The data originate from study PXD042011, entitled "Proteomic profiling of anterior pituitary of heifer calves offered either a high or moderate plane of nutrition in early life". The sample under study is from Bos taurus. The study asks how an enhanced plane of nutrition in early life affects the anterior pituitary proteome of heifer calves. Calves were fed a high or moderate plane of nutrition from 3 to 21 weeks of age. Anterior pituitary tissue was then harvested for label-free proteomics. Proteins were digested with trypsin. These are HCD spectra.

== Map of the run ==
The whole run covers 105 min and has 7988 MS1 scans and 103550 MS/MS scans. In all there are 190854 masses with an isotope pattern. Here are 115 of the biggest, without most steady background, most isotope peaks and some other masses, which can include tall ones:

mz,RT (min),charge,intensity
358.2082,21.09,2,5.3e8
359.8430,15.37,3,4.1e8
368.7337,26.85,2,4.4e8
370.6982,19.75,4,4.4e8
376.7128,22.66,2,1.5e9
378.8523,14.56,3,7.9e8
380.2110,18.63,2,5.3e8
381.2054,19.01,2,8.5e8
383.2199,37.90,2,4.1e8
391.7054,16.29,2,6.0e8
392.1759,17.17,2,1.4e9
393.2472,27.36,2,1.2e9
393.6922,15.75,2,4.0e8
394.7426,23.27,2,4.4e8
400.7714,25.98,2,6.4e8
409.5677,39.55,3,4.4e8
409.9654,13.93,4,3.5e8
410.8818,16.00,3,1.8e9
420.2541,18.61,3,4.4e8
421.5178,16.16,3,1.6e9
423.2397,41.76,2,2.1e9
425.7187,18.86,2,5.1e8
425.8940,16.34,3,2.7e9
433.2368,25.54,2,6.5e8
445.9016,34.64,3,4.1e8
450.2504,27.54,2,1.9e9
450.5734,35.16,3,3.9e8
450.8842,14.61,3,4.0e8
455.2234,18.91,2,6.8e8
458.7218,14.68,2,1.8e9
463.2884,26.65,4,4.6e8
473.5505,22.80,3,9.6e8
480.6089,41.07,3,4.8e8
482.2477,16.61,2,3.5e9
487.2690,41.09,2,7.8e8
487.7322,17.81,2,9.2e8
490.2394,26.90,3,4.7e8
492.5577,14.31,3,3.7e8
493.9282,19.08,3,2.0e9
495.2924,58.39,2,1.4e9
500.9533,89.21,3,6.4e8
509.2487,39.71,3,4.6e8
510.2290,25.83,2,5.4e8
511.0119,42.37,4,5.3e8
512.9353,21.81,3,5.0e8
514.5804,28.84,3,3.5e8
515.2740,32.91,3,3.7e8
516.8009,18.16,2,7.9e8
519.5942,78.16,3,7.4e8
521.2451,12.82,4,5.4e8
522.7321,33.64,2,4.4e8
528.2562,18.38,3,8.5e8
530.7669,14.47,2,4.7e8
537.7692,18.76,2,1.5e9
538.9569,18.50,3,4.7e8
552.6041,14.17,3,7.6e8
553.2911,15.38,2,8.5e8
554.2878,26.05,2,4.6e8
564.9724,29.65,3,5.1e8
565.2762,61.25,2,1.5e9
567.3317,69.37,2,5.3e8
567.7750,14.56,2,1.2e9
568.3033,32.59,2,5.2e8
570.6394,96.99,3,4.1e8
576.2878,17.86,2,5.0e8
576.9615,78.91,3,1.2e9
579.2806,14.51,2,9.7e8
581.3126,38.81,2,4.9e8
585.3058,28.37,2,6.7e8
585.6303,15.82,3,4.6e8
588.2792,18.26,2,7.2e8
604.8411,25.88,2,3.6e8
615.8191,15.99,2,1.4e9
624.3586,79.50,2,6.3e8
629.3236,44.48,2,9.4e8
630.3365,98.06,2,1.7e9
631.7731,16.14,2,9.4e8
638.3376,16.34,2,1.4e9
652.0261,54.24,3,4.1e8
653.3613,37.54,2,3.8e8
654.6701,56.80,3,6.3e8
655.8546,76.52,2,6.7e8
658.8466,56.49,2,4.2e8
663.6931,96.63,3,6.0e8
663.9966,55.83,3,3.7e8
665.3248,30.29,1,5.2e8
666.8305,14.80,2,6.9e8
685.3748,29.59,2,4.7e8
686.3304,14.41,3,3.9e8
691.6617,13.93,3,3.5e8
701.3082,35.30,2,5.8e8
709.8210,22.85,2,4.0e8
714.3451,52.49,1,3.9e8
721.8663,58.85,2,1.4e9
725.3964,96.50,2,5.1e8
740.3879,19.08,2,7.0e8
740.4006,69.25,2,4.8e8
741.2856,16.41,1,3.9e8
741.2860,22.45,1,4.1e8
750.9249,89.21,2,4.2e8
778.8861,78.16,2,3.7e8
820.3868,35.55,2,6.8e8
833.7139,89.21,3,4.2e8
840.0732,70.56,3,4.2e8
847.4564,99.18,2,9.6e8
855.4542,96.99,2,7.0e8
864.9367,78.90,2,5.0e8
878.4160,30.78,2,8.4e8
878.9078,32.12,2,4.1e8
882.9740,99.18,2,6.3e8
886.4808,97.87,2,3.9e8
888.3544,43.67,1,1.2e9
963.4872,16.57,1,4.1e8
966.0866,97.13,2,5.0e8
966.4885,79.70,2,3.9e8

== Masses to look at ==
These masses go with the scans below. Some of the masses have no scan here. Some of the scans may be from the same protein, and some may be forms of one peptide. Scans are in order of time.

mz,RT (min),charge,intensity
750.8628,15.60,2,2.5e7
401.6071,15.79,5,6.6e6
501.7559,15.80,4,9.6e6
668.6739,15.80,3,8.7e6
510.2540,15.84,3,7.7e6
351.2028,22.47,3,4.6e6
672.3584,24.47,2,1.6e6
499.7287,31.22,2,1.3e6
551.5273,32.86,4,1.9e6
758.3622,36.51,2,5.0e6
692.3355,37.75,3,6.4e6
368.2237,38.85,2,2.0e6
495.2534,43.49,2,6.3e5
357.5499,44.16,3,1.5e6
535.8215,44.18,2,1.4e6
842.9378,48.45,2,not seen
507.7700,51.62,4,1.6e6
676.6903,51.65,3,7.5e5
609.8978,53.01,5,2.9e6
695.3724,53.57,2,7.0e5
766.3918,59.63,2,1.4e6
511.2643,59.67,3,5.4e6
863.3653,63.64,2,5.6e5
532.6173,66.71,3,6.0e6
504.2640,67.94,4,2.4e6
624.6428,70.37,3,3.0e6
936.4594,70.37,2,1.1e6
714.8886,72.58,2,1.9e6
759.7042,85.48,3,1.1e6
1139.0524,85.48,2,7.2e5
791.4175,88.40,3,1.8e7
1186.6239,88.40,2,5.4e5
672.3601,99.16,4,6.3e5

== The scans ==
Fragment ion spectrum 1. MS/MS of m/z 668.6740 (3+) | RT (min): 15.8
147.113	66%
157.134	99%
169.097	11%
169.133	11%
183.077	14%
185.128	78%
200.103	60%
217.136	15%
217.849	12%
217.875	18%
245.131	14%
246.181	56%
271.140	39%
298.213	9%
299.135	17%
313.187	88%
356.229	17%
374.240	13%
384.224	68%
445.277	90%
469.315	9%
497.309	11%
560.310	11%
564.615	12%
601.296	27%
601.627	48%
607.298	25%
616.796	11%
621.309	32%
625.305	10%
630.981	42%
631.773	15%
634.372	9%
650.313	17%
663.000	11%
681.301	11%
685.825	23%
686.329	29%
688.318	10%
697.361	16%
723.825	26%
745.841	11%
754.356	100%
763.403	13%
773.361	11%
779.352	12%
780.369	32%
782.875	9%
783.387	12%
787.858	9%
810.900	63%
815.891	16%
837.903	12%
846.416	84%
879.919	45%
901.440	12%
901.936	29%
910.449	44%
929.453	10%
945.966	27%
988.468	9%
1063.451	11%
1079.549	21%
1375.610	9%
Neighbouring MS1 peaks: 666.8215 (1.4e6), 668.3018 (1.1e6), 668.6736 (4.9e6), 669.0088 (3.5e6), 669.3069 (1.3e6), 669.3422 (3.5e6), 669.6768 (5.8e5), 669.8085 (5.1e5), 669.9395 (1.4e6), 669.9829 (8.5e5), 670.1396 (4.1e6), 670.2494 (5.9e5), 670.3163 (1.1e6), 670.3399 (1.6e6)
What it could be:
  LAQALHEMREQHDAQVK, near certain, 99%
Source protein: Lamin-B1 (LMNB1, A0AAA9TNY2)
Fragment matches:
147.113	y1
157.134	a2
185.128	b2
200.103	internal-AQ
246.181	y2
271.140	internal-AQA
313.187	b3
356.229	y3-H2O
374.240	y3
384.224	b4
445.277	y4
469.315	a5
497.309	b5
560.310	y5
564.615	y14³⁺
607.298	y15³⁺
621.309	y10²⁺
630.981	y16³⁺
634.372	b6
663.000	precursor-NH3³⁺
685.825	y11²⁺
686.329	y11²⁺ iso1
697.361	y6
745.841	y12-NH3²⁺
754.356	y12²⁺
763.403	b7
780.369	b13²⁺
810.900	y13²⁺
815.891	b14²⁺
837.903	y14-NH3²⁺
846.416	y14²⁺
879.919	b15²⁺
901.440	y15-H2O²⁺
901.936	y15-NH3²⁺
910.449	y15²⁺
929.453	b16²⁺
945.966	y16²⁺

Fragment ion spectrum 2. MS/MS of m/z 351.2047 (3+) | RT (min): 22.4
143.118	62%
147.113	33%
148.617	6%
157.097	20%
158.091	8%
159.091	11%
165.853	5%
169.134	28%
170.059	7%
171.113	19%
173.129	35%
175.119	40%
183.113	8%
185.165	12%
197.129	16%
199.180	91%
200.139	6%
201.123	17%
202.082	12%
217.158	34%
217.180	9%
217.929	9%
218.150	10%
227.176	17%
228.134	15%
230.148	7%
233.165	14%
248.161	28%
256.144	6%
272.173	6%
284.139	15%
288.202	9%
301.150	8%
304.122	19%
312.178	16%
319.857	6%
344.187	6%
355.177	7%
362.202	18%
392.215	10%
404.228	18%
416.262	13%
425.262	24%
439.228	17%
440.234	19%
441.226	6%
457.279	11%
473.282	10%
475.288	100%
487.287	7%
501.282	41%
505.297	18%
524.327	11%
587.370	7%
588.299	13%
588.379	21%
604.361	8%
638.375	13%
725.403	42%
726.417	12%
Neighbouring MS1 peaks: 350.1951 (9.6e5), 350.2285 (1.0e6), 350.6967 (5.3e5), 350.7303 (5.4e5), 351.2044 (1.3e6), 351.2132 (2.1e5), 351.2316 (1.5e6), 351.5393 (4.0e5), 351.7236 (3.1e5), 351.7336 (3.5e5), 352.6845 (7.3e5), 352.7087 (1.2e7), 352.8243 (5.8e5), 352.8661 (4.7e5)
What it could be:
  GVAVSNVIHR, near certain, 99%
Source protein: Serpin B5 (SERPINB5, A0A3Q1NF64)
Fragment matches:
157.097	b2
158.091	y1-NH3
175.119	y1
200.139	a3
228.134	b3
312.178	y2
404.228	y7-NH3²⁺
425.262	y3
524.327	y4
638.375	y5
725.403	y6

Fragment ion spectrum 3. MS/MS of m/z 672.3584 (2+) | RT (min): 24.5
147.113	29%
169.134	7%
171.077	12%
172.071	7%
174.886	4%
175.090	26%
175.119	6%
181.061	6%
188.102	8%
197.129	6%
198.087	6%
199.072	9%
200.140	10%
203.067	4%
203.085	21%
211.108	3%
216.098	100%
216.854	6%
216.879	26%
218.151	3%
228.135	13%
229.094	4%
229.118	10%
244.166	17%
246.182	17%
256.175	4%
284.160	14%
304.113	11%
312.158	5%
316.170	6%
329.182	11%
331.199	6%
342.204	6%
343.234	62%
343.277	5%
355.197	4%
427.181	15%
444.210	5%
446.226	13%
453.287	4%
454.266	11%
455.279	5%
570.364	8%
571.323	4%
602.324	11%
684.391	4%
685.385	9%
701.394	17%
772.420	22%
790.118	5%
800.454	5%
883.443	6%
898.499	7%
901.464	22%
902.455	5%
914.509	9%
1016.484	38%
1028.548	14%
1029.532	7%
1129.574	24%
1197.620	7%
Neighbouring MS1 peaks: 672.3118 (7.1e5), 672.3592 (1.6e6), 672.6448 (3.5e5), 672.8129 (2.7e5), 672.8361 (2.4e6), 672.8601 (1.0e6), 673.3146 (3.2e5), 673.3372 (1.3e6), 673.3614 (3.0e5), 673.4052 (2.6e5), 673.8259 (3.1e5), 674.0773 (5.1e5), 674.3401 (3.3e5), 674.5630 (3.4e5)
What it could be:
  AMLNNVVRPSDK, near certain, 99%
Source protein: Protein HTATIP2 (HTATIP2, A0AAA9SZM8)
Fragment matches:
147.113	y1
175.090	a2
203.085	b2
316.170	b3
446.226	y4
571.323	y10²⁺
602.324	y5
701.394	y6
800.454	y7
898.499	b8
914.509	y8
1028.548	y9
1197.620	b11

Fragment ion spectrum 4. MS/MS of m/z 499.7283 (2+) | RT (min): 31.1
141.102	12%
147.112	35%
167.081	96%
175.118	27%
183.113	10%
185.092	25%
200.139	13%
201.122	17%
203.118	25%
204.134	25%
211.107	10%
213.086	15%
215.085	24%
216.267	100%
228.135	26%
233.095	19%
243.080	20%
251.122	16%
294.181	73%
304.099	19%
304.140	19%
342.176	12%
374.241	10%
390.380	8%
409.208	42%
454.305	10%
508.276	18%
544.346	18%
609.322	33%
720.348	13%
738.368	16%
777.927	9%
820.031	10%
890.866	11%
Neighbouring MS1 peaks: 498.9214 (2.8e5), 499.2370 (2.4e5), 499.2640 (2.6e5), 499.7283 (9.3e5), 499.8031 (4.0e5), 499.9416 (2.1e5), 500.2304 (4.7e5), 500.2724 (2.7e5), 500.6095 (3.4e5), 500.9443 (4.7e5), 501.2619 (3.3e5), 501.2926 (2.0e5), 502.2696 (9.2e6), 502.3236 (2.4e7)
What it could be:
  EMETVDFK, near certain, 99%
Source protein: Serpin B5 (SERPINB5, A0A3Q1NF64)
Fragment matches:
147.112	y1
233.095	a2
243.080	b2-H2O
294.181	y2
409.208	y3
508.276	y4
609.322	y5
720.348	y6-H2O
738.368	y6

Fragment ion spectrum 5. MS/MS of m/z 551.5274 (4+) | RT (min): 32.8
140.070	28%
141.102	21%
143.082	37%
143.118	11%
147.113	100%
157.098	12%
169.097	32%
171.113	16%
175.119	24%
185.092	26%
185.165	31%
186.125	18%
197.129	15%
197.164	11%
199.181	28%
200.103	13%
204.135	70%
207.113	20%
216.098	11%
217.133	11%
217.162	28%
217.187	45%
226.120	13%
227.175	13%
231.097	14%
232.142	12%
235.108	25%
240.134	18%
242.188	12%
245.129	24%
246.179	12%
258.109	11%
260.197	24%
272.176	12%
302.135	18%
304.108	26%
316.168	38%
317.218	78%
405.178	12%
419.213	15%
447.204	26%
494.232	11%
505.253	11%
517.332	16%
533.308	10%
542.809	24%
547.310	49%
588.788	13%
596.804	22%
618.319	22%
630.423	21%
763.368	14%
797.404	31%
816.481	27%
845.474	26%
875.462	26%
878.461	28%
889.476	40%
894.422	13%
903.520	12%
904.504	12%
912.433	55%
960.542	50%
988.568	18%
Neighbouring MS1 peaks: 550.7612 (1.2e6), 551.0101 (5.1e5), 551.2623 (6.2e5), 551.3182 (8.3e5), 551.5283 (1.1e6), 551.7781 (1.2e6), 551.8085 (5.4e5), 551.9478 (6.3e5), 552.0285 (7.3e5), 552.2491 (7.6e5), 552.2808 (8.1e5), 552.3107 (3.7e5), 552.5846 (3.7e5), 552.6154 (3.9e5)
What it could be:
  KLLEAHEEQNVDSYTEAVK, very likely, 90%
Source protein: Alpha-soluble NSF attachment protein (NAPA, P81125)
Fragment matches:
147.113	y1
242.188	b2
246.179	y2
302.135	internal-VDS
317.218	y3
547.310	y5
596.804	b10²⁺
797.404	y7
894.422	y8-H2O
912.433	y8
Likely co-fragmented peptide: AAGSGELGVTIK [z=2] - b2 143.082, b3 200.103, y2 260.197, y5 517.332, y6 630.423, y8 816.481, y9 903.520, y10 960.542

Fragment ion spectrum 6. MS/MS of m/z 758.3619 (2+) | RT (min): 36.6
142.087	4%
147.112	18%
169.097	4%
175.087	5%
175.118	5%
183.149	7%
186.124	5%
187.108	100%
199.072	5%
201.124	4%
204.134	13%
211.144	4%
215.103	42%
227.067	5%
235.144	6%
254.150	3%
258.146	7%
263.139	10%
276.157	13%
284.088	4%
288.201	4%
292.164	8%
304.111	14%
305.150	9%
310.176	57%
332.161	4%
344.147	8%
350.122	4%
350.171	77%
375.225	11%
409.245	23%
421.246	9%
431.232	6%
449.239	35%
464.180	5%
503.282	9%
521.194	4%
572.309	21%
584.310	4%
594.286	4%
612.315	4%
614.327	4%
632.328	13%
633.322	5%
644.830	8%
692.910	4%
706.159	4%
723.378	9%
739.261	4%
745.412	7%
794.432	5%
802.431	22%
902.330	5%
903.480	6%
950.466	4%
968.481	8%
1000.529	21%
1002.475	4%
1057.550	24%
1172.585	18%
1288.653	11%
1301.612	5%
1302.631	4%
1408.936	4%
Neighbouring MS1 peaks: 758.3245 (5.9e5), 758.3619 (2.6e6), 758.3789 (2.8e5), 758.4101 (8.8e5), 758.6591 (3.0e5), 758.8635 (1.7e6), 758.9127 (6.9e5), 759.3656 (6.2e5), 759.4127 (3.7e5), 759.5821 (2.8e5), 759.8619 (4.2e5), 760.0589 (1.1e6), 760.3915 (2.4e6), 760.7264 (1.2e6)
What it could be:
  DVEDGPTGLEQVEK, near certain, 99%
Source protein: Serpin B5 (SERPINB5, A0A3Q1NF64)
Fragment matches:
147.112	y1
187.108	a2
215.103	b2
258.146	y2-H2O
276.157	y2
344.147	b3
375.225	y3
503.282	y4
632.328	y5
745.412	y6
802.431	y7
903.480	y8
1000.529	y9
1057.550	y10
1172.585	y11
1301.612	y12

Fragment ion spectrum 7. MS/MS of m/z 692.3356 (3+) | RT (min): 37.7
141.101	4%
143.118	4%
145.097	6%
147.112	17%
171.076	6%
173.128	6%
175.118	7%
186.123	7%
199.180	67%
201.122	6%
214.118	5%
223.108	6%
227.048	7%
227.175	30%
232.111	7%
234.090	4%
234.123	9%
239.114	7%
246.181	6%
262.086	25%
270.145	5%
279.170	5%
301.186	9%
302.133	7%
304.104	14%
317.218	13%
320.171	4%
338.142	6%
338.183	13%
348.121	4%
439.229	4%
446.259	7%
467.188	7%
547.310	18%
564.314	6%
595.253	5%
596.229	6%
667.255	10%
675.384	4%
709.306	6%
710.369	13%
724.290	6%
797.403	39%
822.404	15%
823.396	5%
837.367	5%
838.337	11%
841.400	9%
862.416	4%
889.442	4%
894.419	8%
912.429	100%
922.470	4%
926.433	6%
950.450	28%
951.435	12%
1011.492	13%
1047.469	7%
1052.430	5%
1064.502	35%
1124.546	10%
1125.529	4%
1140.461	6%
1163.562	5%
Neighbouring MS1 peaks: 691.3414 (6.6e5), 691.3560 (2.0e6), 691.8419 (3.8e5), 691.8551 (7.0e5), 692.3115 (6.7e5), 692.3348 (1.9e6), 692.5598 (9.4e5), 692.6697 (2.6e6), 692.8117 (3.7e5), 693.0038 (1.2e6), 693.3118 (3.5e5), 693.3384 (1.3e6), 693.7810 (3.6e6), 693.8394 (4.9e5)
Compared with scan 5, the neutral mass is about 128.10 Da lighter. Recurring here: that scan's y1, y2, y3, y5, y7 and y8.
What it could be:
  LLEAHEEQNVDSYTEAVK, near certain, 99%
Source protein: Alpha-soluble NSF attachment protein (NAPA, P81125)
Fragment matches:
147.112	y1
186.123	internal-NV-CO
199.180	a2
214.118	internal-NV
227.175	b2
246.181	y2
302.133	internal-VDS
317.218	y3
338.142	internal-EAH
446.259	y4
467.188	internal-EAHE
547.310	y5
564.314	b5
710.369	y6
797.403	y7
822.404	b7
894.419	y8-H2O
912.429	y8
950.450	b8
1011.492	y9
1047.469	b9-NH3
1064.502	b9
1125.529	y10
1163.562	b10

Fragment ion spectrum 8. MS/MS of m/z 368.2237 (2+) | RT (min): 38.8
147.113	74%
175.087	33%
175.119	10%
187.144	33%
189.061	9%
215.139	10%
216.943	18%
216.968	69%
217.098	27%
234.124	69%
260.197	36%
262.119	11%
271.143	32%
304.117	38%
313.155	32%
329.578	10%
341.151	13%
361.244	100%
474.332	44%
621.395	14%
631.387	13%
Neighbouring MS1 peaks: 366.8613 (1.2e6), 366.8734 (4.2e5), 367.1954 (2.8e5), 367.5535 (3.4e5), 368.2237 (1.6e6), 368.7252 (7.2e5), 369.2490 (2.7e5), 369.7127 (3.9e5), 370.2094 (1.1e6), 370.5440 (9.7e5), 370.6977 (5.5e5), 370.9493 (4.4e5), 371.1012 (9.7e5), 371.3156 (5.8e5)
What it could be:
  GFGLTLK, very likely, 85%
  GGFLTLK, long shot, 5%
The peaks leave doubt about the order of one residue pair.
Source protein: Cap-specific mRNA (nucleoside-2'-O-)-methyltransferase 1 (CMTR1, A2VE39)
Fragment matches (best match):
147.113	y1
187.144	internal-LT-CO
215.139	internal-LT
234.124	a3
260.197	y2
262.119	b3
361.244	y3
474.332	y4

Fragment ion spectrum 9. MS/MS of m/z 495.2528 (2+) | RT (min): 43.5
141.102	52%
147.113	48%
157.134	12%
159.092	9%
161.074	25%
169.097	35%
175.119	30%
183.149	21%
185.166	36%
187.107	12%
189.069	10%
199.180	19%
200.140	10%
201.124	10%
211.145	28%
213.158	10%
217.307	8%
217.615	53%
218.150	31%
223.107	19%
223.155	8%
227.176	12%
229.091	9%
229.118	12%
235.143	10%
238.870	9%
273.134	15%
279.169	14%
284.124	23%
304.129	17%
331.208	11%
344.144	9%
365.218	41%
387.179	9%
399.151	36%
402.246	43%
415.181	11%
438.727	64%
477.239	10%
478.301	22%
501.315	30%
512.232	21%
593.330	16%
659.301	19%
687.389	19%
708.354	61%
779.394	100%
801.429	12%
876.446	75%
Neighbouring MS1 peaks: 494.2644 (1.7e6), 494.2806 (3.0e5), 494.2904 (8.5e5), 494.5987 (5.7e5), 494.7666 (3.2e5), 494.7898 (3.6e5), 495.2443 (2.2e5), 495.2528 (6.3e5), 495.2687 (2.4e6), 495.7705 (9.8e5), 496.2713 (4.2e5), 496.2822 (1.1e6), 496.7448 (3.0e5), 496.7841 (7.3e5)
What it could be:
  GMNWVAGVR, near certain, 99%
Source protein: tRNA (34-2'-O)-methyltransferase regulator WDR6 (WDR6, A7Z052)
Fragment matches:
159.092	immonium W
161.074	a2
175.119	y1
189.069	b2
331.208	y3
402.246	y4
501.315	y5
659.301	b6
687.389	y6
801.429	y7

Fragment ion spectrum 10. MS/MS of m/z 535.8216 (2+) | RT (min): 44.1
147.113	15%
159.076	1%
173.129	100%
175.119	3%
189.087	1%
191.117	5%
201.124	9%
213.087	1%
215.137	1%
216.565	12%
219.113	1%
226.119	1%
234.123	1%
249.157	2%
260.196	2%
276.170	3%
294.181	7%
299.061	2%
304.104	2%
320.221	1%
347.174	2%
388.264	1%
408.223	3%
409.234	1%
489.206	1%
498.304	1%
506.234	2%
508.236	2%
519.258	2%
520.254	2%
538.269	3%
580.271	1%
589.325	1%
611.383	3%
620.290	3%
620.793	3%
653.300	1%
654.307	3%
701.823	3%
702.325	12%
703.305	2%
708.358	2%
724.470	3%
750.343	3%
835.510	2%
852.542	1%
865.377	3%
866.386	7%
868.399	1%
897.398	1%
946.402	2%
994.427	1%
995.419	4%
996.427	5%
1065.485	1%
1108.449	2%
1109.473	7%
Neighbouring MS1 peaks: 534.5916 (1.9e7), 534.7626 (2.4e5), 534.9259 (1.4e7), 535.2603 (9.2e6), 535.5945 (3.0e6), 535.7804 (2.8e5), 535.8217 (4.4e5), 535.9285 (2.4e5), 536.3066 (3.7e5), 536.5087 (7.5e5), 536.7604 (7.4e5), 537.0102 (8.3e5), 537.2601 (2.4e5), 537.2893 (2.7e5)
What it could be:
  AFQIITHLK, very likely, 90%
Source protein: Inhibitor of nuclear factor kappa-B kinase-interacting protein (IKBIP, A2VE53)
Fragment matches:
147.113	y1
191.117	a2
219.113	b2
260.196	y2
347.174	b3
498.304	y4
611.383	y5
724.470	y6
835.510	y7-NH3
852.542	y7

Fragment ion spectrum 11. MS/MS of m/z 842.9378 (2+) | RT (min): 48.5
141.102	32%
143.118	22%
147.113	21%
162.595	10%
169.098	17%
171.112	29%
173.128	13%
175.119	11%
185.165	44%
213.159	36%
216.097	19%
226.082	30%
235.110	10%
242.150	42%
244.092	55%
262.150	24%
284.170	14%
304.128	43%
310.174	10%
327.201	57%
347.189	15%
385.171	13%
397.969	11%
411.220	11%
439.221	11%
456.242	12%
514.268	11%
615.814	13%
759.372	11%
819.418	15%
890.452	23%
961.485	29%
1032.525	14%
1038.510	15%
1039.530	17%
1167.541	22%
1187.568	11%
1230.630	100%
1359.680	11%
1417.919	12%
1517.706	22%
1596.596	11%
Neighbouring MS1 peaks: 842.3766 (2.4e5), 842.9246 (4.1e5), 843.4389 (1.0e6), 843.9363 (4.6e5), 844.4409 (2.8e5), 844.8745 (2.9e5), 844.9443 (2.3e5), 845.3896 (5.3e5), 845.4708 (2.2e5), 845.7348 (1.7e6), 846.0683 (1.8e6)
What it could be: unknown

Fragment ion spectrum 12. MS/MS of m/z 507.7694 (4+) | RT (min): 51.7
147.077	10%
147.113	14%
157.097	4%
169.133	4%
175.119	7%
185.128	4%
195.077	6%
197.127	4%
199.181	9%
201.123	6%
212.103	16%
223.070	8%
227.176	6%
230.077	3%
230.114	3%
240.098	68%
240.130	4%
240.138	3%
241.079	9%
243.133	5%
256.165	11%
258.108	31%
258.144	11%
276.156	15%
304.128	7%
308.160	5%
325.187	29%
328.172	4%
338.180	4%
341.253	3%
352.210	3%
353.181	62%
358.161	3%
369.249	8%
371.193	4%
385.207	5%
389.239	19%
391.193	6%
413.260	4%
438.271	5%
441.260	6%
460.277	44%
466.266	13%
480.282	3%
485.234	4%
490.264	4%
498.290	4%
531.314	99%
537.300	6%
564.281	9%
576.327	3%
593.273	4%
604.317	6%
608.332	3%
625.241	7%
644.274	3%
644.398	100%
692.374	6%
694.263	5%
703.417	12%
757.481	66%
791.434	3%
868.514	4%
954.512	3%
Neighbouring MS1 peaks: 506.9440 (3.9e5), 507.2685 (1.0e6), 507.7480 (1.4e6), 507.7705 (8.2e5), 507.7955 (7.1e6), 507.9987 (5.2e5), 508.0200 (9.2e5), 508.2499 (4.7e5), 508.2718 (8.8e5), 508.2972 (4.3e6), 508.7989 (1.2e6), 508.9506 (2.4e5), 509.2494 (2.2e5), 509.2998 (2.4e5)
What it could be:
  GRNIYLEDIYVKPEYR, very likely, 90%
Source protein: Thialysine N-epsilon-acetyltransferase (SAT2, Q7PCJ8)
Fragment matches:
175.119	y1
328.172	b3
338.180	y2
413.260	a4
441.260	b4
564.281	y4
576.327	a5
604.317	b5
692.374	y5
791.434	y6
954.512	y7
Likely co-fragmented peptide: EQILAALEK [z=2] - y1 147.113, b2 258.108, y2 276.156, b3 371.193, y3 389.239, y4 460.277, y5 531.314, y6 644.398, y7 757.481

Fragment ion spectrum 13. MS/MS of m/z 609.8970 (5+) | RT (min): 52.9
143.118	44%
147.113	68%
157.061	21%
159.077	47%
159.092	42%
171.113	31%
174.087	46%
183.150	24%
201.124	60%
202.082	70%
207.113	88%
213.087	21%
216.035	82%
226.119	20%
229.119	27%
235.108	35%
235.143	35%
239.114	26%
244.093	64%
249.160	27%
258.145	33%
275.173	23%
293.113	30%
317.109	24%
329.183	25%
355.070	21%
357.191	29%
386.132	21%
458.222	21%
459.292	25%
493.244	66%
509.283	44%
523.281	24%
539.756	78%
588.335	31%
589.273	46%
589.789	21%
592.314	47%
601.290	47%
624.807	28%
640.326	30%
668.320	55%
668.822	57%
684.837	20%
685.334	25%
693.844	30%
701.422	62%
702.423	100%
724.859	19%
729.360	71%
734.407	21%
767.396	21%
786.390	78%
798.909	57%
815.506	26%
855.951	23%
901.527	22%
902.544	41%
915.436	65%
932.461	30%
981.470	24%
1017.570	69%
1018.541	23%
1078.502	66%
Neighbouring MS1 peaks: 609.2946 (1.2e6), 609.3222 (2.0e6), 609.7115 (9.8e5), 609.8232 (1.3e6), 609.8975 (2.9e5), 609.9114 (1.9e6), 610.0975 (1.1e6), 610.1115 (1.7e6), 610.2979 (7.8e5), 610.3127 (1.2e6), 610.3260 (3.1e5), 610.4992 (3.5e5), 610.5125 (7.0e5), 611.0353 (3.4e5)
What it could be:
  AYGSYEELAKDPDVEVAYIGTQHPQHK, toss-up, 60%
Source protein: Trans-1,2-dihydrobenzene-1,2-diol dehydrogenase (DHDH, Q148L6), if the peptide is right
Fragment matches:
147.113	y1
207.113	a2
235.108	b2
458.222	y8-NH3²⁺
509.283	y4
523.281	y9²⁺
640.326	y11²⁺
915.436	y8-NH3
932.461	y8
Likely co-fragmented peptide: NSDSILEAIQK [z=2] - b2 202.082, y2 275.173, b3 317.109, y4 459.292, y5 588.335, y6 701.422

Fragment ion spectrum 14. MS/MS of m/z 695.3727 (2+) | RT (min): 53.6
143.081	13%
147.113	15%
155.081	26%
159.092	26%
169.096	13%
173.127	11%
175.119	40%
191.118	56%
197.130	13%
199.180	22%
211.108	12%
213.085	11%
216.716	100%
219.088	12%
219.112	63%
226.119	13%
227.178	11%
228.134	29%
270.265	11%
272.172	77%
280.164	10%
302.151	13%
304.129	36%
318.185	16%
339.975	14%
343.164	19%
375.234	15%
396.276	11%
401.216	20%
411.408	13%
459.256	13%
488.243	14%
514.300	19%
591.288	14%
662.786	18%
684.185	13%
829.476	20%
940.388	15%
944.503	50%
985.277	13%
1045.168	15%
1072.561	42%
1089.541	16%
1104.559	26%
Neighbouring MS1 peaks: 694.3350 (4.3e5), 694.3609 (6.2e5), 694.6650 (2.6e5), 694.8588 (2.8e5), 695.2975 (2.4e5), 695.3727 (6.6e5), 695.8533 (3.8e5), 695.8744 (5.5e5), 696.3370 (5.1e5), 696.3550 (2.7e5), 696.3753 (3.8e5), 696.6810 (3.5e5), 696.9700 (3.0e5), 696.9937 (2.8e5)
What it could be:
  AFVQDTTLIEPR, near certain, 99%
Source protein: Cap-specific mRNA (nucleoside-2'-O-)-methyltransferase 1 (CMTR1, A2VE39)
Fragment matches:
175.119	y1
191.118	a2
219.112	b2
272.172	y2
318.185	b3
343.164	internal-VQD
401.216	y3
514.300	y4
829.476	y7
944.503	y8
1072.561	y9

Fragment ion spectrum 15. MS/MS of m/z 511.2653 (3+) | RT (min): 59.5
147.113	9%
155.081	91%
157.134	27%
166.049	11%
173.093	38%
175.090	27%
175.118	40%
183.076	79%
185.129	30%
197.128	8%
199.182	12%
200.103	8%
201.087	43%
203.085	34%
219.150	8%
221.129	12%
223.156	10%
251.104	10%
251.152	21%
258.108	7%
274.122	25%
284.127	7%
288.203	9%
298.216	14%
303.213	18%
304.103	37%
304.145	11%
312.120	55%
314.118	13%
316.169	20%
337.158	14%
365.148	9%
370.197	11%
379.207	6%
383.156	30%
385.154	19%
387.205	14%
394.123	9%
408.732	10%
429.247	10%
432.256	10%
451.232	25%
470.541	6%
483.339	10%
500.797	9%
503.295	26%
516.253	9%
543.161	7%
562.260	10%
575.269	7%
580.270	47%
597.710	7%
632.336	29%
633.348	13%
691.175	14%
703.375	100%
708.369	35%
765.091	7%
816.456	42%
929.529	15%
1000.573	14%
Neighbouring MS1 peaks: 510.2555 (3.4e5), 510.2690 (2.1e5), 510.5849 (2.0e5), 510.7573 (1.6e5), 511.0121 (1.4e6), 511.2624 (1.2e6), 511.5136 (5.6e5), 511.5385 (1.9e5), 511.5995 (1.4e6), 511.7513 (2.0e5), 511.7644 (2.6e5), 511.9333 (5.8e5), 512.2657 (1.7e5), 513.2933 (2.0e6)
What it could be:
  EAEAMALLAEAERK, near certain, 99%
Source protein: Alpha-soluble NSF attachment protein (NAPA, P81125)
Fragment matches:
147.113	y1
157.134	internal-AL-CO
173.093	a2
175.090	internal-AM-CO
183.076	b2-H2O
185.129	internal-AL
201.087	b2
203.085	internal-AM
274.122	internal-AMA
303.213	y2
312.120	b3-H2O
316.169	internal-MAL
383.156	b4-H2O
387.205	internal-AMAL
408.732	y7²⁺
432.256	y3
500.797	y9²⁺
503.295	y4
632.336	y5
703.375	y6
816.456	y7
929.529	y8
1000.573	y9

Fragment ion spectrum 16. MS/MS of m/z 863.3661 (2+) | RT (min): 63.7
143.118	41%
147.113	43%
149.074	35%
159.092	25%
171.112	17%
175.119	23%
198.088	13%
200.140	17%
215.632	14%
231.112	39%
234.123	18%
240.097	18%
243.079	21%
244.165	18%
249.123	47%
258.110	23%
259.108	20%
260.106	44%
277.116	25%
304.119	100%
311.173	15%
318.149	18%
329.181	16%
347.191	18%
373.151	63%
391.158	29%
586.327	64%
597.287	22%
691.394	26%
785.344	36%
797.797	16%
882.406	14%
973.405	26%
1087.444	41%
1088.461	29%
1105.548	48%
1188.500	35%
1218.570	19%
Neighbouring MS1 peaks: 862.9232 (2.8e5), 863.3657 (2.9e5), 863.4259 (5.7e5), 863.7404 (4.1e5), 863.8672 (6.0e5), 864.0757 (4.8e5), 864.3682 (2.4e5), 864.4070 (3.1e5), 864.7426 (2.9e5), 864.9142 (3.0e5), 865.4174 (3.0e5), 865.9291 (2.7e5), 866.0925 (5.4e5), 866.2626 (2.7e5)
What it could be:
  EFNFTNGMGMSYEAK, near certain, 99%
Source protein: Trans-1,2-dihydrobenzene-1,2-diol dehydrogenase (DHDH, Q148L6)
Fragment matches:
147.113	y1
200.140	y2-H2O
249.123	a2
259.108	b2-H2O
277.116	b2
329.181	y3-H2O
347.191	y3
373.151	b3-H2O
391.158	b3
597.287	y5
785.344	y7
973.405	y9
1087.444	y10
1188.500	y11

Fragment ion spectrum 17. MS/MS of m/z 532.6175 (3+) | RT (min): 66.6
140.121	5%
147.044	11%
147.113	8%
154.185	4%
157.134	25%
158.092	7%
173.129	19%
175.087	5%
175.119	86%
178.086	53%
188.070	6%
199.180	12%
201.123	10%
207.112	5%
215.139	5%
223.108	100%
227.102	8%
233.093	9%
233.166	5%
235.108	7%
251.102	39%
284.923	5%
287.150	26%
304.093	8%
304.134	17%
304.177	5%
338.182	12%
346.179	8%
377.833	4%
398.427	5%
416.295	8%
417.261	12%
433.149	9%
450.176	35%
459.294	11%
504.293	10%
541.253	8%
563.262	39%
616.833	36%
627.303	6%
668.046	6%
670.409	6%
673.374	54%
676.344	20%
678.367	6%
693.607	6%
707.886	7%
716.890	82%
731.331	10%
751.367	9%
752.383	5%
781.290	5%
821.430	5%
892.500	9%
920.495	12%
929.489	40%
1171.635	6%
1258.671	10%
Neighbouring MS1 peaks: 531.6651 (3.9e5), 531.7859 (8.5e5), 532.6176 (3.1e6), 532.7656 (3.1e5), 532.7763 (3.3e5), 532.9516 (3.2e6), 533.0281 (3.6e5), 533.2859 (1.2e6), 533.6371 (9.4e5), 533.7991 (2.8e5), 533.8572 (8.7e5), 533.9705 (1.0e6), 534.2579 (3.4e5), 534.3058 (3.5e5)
What it could be:
  YSIFRPGVLLC[+57.0215]DR, near certain, 99%
Source protein: Protein HTATIP2 (HTATIP2, A0AAA9SZM8)
Fragment matches:
158.092	y1-NH3
173.129	internal-SI-CO
175.119	y1
201.123	internal-SI
223.108	a2
233.093	b2-H2O
251.102	b2
304.177	internal-FR
346.179	b3-H2O
417.261	internal-IFR
433.149	y3-NH3
450.176	y3
504.293	internal-SIFR
563.262	y4
616.833	y10²⁺
673.374	y11²⁺
676.344	y5
707.886	y12-H2O²⁺
716.890	y12²⁺
821.430	b7
892.500	a8
920.495	b8
929.489	y8

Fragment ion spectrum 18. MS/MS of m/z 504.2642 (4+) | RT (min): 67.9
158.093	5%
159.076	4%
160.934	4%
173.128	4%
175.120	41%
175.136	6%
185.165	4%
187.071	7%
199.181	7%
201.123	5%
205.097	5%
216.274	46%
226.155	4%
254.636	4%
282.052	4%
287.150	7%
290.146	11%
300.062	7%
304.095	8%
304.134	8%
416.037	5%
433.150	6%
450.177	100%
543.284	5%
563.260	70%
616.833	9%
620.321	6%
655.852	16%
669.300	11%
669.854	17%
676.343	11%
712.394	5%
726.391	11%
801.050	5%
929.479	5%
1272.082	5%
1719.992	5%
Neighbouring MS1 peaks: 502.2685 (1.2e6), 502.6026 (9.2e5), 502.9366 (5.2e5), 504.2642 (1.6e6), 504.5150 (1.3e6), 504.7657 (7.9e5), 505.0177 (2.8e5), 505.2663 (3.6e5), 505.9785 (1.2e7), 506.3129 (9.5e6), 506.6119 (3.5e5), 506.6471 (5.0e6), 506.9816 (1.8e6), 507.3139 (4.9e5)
Compared with scan 17, the neutral mass is about 418.20 Da heavier. Shared peaks include scan 17's y1, y3, y4, y5, y8 and y10²⁺. Moved by the same mass: that scan's b2 to 669.300 (b5 here).
What it could be:
  FDRYSIFRPGVLLC[+57.0215]DR, near certain, 99%
Source protein: Protein HTATIP2 (HTATIP2, A0AAA9SZM8)
Fragment matches:
158.093	y1-NH3
173.128	internal-SI-CO
175.120	y1
201.123	internal-SI
290.146	y2
433.150	y3-NH3
450.177	y3
543.284	b8²⁺
563.260	y4
616.833	y10²⁺
620.321	b10²⁺
669.300	b5
669.854	b11²⁺
676.343	y5
726.391	b12²⁺
929.479	y8

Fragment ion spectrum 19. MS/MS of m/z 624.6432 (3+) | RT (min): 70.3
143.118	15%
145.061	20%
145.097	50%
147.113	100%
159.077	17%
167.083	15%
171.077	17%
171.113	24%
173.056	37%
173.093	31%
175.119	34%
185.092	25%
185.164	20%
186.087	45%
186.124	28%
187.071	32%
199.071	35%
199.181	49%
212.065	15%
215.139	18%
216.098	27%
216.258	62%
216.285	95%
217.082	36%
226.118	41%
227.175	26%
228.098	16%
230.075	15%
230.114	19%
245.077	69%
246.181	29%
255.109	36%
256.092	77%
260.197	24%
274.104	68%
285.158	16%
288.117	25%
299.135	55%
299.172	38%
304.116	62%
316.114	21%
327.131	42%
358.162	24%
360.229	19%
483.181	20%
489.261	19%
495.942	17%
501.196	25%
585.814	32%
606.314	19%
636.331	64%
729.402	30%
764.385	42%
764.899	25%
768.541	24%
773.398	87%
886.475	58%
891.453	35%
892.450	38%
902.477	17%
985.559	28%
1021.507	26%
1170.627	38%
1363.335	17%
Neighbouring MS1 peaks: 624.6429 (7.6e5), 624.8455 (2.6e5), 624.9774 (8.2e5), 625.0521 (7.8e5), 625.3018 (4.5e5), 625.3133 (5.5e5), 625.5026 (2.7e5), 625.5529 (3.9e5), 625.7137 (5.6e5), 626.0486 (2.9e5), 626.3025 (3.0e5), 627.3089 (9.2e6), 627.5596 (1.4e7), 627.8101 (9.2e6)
What it could be:
  GDTADEIGQVLHFENVK, near certain, 99%
Source protein: Serpin B5 (SERPINB5, A0A3Q1NF64)
Fragment matches:
145.061	a2
147.113	y1
173.056	b2
246.181	y2
256.092	b3-H2O
274.104	b3
285.158	internal-GQV
288.117	internal-DTA
299.172	internal-IGQ
316.114	internal-ADE
327.131	b4-H2O
358.162	internal-DEI
360.229	y3
489.261	y4
585.814	y10²⁺
636.331	y5
764.385	y13²⁺
773.398	y6
886.475	y7
985.559	y8
1170.627	y10

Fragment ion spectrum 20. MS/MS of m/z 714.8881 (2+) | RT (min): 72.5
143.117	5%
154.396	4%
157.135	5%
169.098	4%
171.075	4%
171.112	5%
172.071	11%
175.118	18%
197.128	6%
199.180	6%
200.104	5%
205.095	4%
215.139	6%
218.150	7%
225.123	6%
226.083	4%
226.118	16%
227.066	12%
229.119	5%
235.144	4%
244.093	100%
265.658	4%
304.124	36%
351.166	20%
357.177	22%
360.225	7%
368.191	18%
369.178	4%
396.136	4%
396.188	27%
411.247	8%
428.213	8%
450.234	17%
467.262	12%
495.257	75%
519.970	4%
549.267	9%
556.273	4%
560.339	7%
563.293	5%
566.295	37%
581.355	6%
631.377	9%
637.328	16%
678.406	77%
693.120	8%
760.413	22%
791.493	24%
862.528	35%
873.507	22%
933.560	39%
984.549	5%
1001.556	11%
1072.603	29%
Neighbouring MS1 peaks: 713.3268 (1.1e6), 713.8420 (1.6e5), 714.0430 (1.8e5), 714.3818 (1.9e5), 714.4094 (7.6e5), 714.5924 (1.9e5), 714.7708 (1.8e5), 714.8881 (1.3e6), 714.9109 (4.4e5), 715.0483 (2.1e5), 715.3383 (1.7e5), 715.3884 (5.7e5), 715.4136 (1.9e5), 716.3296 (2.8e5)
What it could be:
  DQIAQLEASLAAAK, near certain, 99%
Source protein: Lamin-B1 (LMNB1, A0AAA9TNY2)
Fragment matches:
218.150	y2
226.083	b2-H2O
227.066	b2-NH3
244.093	b2
357.177	b3
360.225	y4
428.213	b4
556.273	b5
560.339	y6
631.377	y7
760.413	y8
873.507	y9
984.549	y10-NH3
1001.556	y10
1072.603	y11

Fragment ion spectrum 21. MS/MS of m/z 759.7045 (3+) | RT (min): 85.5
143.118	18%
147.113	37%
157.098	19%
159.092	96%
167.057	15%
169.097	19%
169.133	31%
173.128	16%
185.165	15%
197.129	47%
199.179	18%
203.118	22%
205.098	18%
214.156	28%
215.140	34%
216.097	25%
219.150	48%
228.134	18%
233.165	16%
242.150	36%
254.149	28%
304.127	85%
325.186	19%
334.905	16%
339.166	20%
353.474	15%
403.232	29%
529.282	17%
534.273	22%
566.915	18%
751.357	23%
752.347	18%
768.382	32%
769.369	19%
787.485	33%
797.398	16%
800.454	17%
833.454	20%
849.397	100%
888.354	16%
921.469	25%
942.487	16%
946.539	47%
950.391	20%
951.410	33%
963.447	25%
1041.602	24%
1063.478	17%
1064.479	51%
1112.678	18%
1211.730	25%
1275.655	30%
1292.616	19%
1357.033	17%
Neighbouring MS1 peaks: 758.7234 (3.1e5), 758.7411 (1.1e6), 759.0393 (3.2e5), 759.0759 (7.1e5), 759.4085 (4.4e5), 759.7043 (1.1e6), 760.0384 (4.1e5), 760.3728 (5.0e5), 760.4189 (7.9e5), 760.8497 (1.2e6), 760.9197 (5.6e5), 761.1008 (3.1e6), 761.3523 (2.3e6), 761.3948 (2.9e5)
What it could be:
  QLNSETLLQWTNPSMMANAK, very likely, 90%
Source protein: Serpin B5 (SERPINB5, A0A3Q1NF64)
Fragment matches:
147.113	y1
159.092	immonium W
214.156	a2
242.150	b2
339.166	b3-NH3
403.232	y4
529.282	internal-LQWT
534.273	y5
752.347	y7
768.382	b7-H2O
769.369	b7-NH3
849.397	y8
963.447	y9
1064.479	y10

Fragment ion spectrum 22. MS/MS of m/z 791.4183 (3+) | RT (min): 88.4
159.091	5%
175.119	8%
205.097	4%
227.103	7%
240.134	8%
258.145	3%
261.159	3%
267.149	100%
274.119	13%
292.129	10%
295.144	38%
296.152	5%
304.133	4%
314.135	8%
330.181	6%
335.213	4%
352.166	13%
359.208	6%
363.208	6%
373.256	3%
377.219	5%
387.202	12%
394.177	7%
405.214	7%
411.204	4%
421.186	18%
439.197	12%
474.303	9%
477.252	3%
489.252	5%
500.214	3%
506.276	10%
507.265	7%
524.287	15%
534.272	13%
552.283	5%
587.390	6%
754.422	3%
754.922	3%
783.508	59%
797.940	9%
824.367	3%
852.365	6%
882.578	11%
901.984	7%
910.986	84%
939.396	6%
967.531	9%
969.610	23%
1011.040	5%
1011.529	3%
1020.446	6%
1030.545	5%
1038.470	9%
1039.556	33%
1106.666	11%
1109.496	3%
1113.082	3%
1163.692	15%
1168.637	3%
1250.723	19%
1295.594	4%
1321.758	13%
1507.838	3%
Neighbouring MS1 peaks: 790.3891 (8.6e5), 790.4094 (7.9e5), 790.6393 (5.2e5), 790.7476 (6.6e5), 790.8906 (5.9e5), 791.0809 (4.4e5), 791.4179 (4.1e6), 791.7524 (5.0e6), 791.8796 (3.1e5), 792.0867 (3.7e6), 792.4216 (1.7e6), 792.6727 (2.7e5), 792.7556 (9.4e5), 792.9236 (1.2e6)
What it could be:
  FFGSLPESWASGHSVPVITVVR, near certain, 99%
Source protein: Protein HTATIP2 (HTATIP2, A0AAA9SZM8)
Fragment matches:
159.091	immonium W
175.119	y1
205.097	internal-FG
227.103	internal-PE
240.134	internal-GSL-H2O
258.145	internal-GSL
267.149	a2
274.119	internal-SW
292.129	internal-FGS
295.144	b2
314.135	internal-PES
352.166	b3
373.256	y3
405.214	internal-FGSL
411.204	a4
421.186	b4-H2O
439.197	b4
474.303	y4
500.214	internal-PESW
524.287	a5
534.272	b5-H2O
552.283	b5
587.390	y5
754.422	y14²⁺
754.922	y14²⁺ iso1
783.508	y7
797.940	y15²⁺
882.578	y8
901.984	y17-H2O²⁺
910.986	y17²⁺
967.531	y18²⁺
969.610	y9
1011.040	y19²⁺
1030.545	y20-H2O²⁺
1039.556	y20²⁺
1106.666	y10
1113.082	y21²⁺
1163.692	y11
1250.723	y12
1321.758	y13
1507.838	y14

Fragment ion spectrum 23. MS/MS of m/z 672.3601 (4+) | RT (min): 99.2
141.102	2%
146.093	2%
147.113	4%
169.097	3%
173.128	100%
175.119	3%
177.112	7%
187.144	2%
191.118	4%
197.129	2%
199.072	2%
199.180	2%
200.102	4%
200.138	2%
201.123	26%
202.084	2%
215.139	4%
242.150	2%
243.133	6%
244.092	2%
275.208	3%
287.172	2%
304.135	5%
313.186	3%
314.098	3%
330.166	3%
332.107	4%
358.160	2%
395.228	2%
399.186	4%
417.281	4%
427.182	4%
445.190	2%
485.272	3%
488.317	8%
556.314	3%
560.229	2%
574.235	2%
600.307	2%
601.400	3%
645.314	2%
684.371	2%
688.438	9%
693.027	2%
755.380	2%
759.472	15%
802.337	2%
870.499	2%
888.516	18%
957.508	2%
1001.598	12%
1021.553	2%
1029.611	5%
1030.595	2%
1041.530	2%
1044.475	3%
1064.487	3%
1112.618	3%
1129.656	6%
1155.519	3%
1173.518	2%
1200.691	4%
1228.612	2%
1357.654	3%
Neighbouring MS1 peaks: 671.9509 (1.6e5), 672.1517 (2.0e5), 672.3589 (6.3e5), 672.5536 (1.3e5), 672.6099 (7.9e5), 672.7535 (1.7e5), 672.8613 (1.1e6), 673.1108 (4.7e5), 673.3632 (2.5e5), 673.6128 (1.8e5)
What it could be:
  SLESDLEDLKDQIAQLEASLAAAKK, near certain, 99%
Source protein: Lamin-B1 (LMNB1, A0AAA9TNY2)
Fragment matches:
147.113	y1
173.128	a2
200.102	internal-AQ
200.138	internal-AK
201.123	b2
215.139	internal-LE-CO
242.150	internal-QI
243.133	internal-LE
244.092	internal-DQ
275.208	y2
313.186	internal-QIA
314.098	internal-ESD-H2O
330.166	b3
332.107	internal-ESD
358.160	internal-DLE
399.186	b4-H2O
417.281	y4
445.190	internal-LESD
485.272	internal-LKDQ
488.317	y5
601.400	y6
645.314	b6
688.438	y7
759.472	y8
870.499	y9-H2O
888.516	y9
1001.598	y10
1021.553	y19²⁺
1112.618	y11-NH3
1129.656	y11
1200.691	y12

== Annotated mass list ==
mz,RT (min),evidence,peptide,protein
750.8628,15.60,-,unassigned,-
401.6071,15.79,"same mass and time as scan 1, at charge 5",LAQALHEMREQHDAQVK,LMNB1
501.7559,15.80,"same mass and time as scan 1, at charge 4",LAQALHEMREQHDAQVK,LMNB1
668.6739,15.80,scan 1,LAQALHEMREQHDAQVK,LMNB1
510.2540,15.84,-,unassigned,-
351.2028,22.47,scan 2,GVAVSNVIHR,SERPINB5
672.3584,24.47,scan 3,AMLNNVVRPSDK,HTATIP2
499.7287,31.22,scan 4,EMETVDFK,SERPINB5
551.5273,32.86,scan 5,KLLEAHEEQNVDSYTEAVK,NAPA
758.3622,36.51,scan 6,DVEDGPTGLEQVEK,SERPINB5
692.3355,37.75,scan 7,LLEAHEEQNVDSYTEAVK,NAPA
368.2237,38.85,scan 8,GFGLTLK,CMTR1
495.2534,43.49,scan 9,GMNWVAGVR,WDR6
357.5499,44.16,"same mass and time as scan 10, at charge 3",AFQIITHLK,IKBIP
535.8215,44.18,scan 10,AFQIITHLK,IKBIP
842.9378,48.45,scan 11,unassigned,-
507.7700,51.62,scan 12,GRNIYLEDIYVKPEYR,SAT2
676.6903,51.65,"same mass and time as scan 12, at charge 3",GRNIYLEDIYVKPEYR,SAT2
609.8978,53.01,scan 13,AYGSYEELAKDPDVEVAYIGTQHPQHK (uncertain),"DHDH, if the peptide is right"
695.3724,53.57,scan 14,AFVQDTTLIEPR,CMTR1
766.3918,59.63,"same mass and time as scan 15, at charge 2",EAEAMALLAEAERK,NAPA
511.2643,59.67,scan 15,EAEAMALLAEAERK,NAPA
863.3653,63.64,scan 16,EFNFTNGMGMSYEAK,DHDH
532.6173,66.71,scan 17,YSIFRPGVLLC[+57.0215]DR,HTATIP2
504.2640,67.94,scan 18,FDRYSIFRPGVLLC[+57.0215]DR,HTATIP2
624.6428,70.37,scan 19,GDTADEIGQVLHFENVK,SERPINB5
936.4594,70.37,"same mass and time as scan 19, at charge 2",GDTADEIGQVLHFENVK,SERPINB5
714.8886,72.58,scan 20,DQIAQLEASLAAAK,LMNB1
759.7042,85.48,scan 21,QLNSETLLQWTNPSMMANAK,SERPINB5
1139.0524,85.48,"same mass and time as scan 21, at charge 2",QLNSETLLQWTNPSMMANAK,SERPINB5
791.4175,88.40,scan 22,FFGSLPESWASGHSVPVITVVR,HTATIP2
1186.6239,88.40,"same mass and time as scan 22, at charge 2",FFGSLPESWASGHSVPVITVVR,HTATIP2
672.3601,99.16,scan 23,SLESDLEDLKDQIAQLEASLAAAKK,LMNB1

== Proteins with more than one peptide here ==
- Scans 1, 20 and 23: 3 peptides of Lamin-B1 (LMNB1, A0AAA9TNY2). These scans cover residues 158-182 and 242-258 of its 607 residues.
- Scans 2, 4, 6, 19 and 21: 5 peptides of Serpin B5 (SERPINB5, A0A3Q1NF64). These scans cover residues 92-108, 159-166, 279-312 and 356-365 of its 419 residues.
- Scans 3, 17, 18 and 22: 4 peptides of Protein HTATIP2 (HTATIP2, A0AAA9SZM8). These scans cover residues 232-247 and 260-293 of its 315 residues.
- Scans 5, 7 and 15: 3 peptides of Alpha-soluble NSF attachment protein (NAPA, P81125). These scans cover residues 7-20 and 246-264 of its 295 residues.
- Scans 8 and 14: 2 peptides of Cap-specific mRNA (nucleoside-2'-O-)-methyltransferase 1 (CMTR1, A2VE39). These scans cover residues 297-303 and 516-527 of its 835 residues.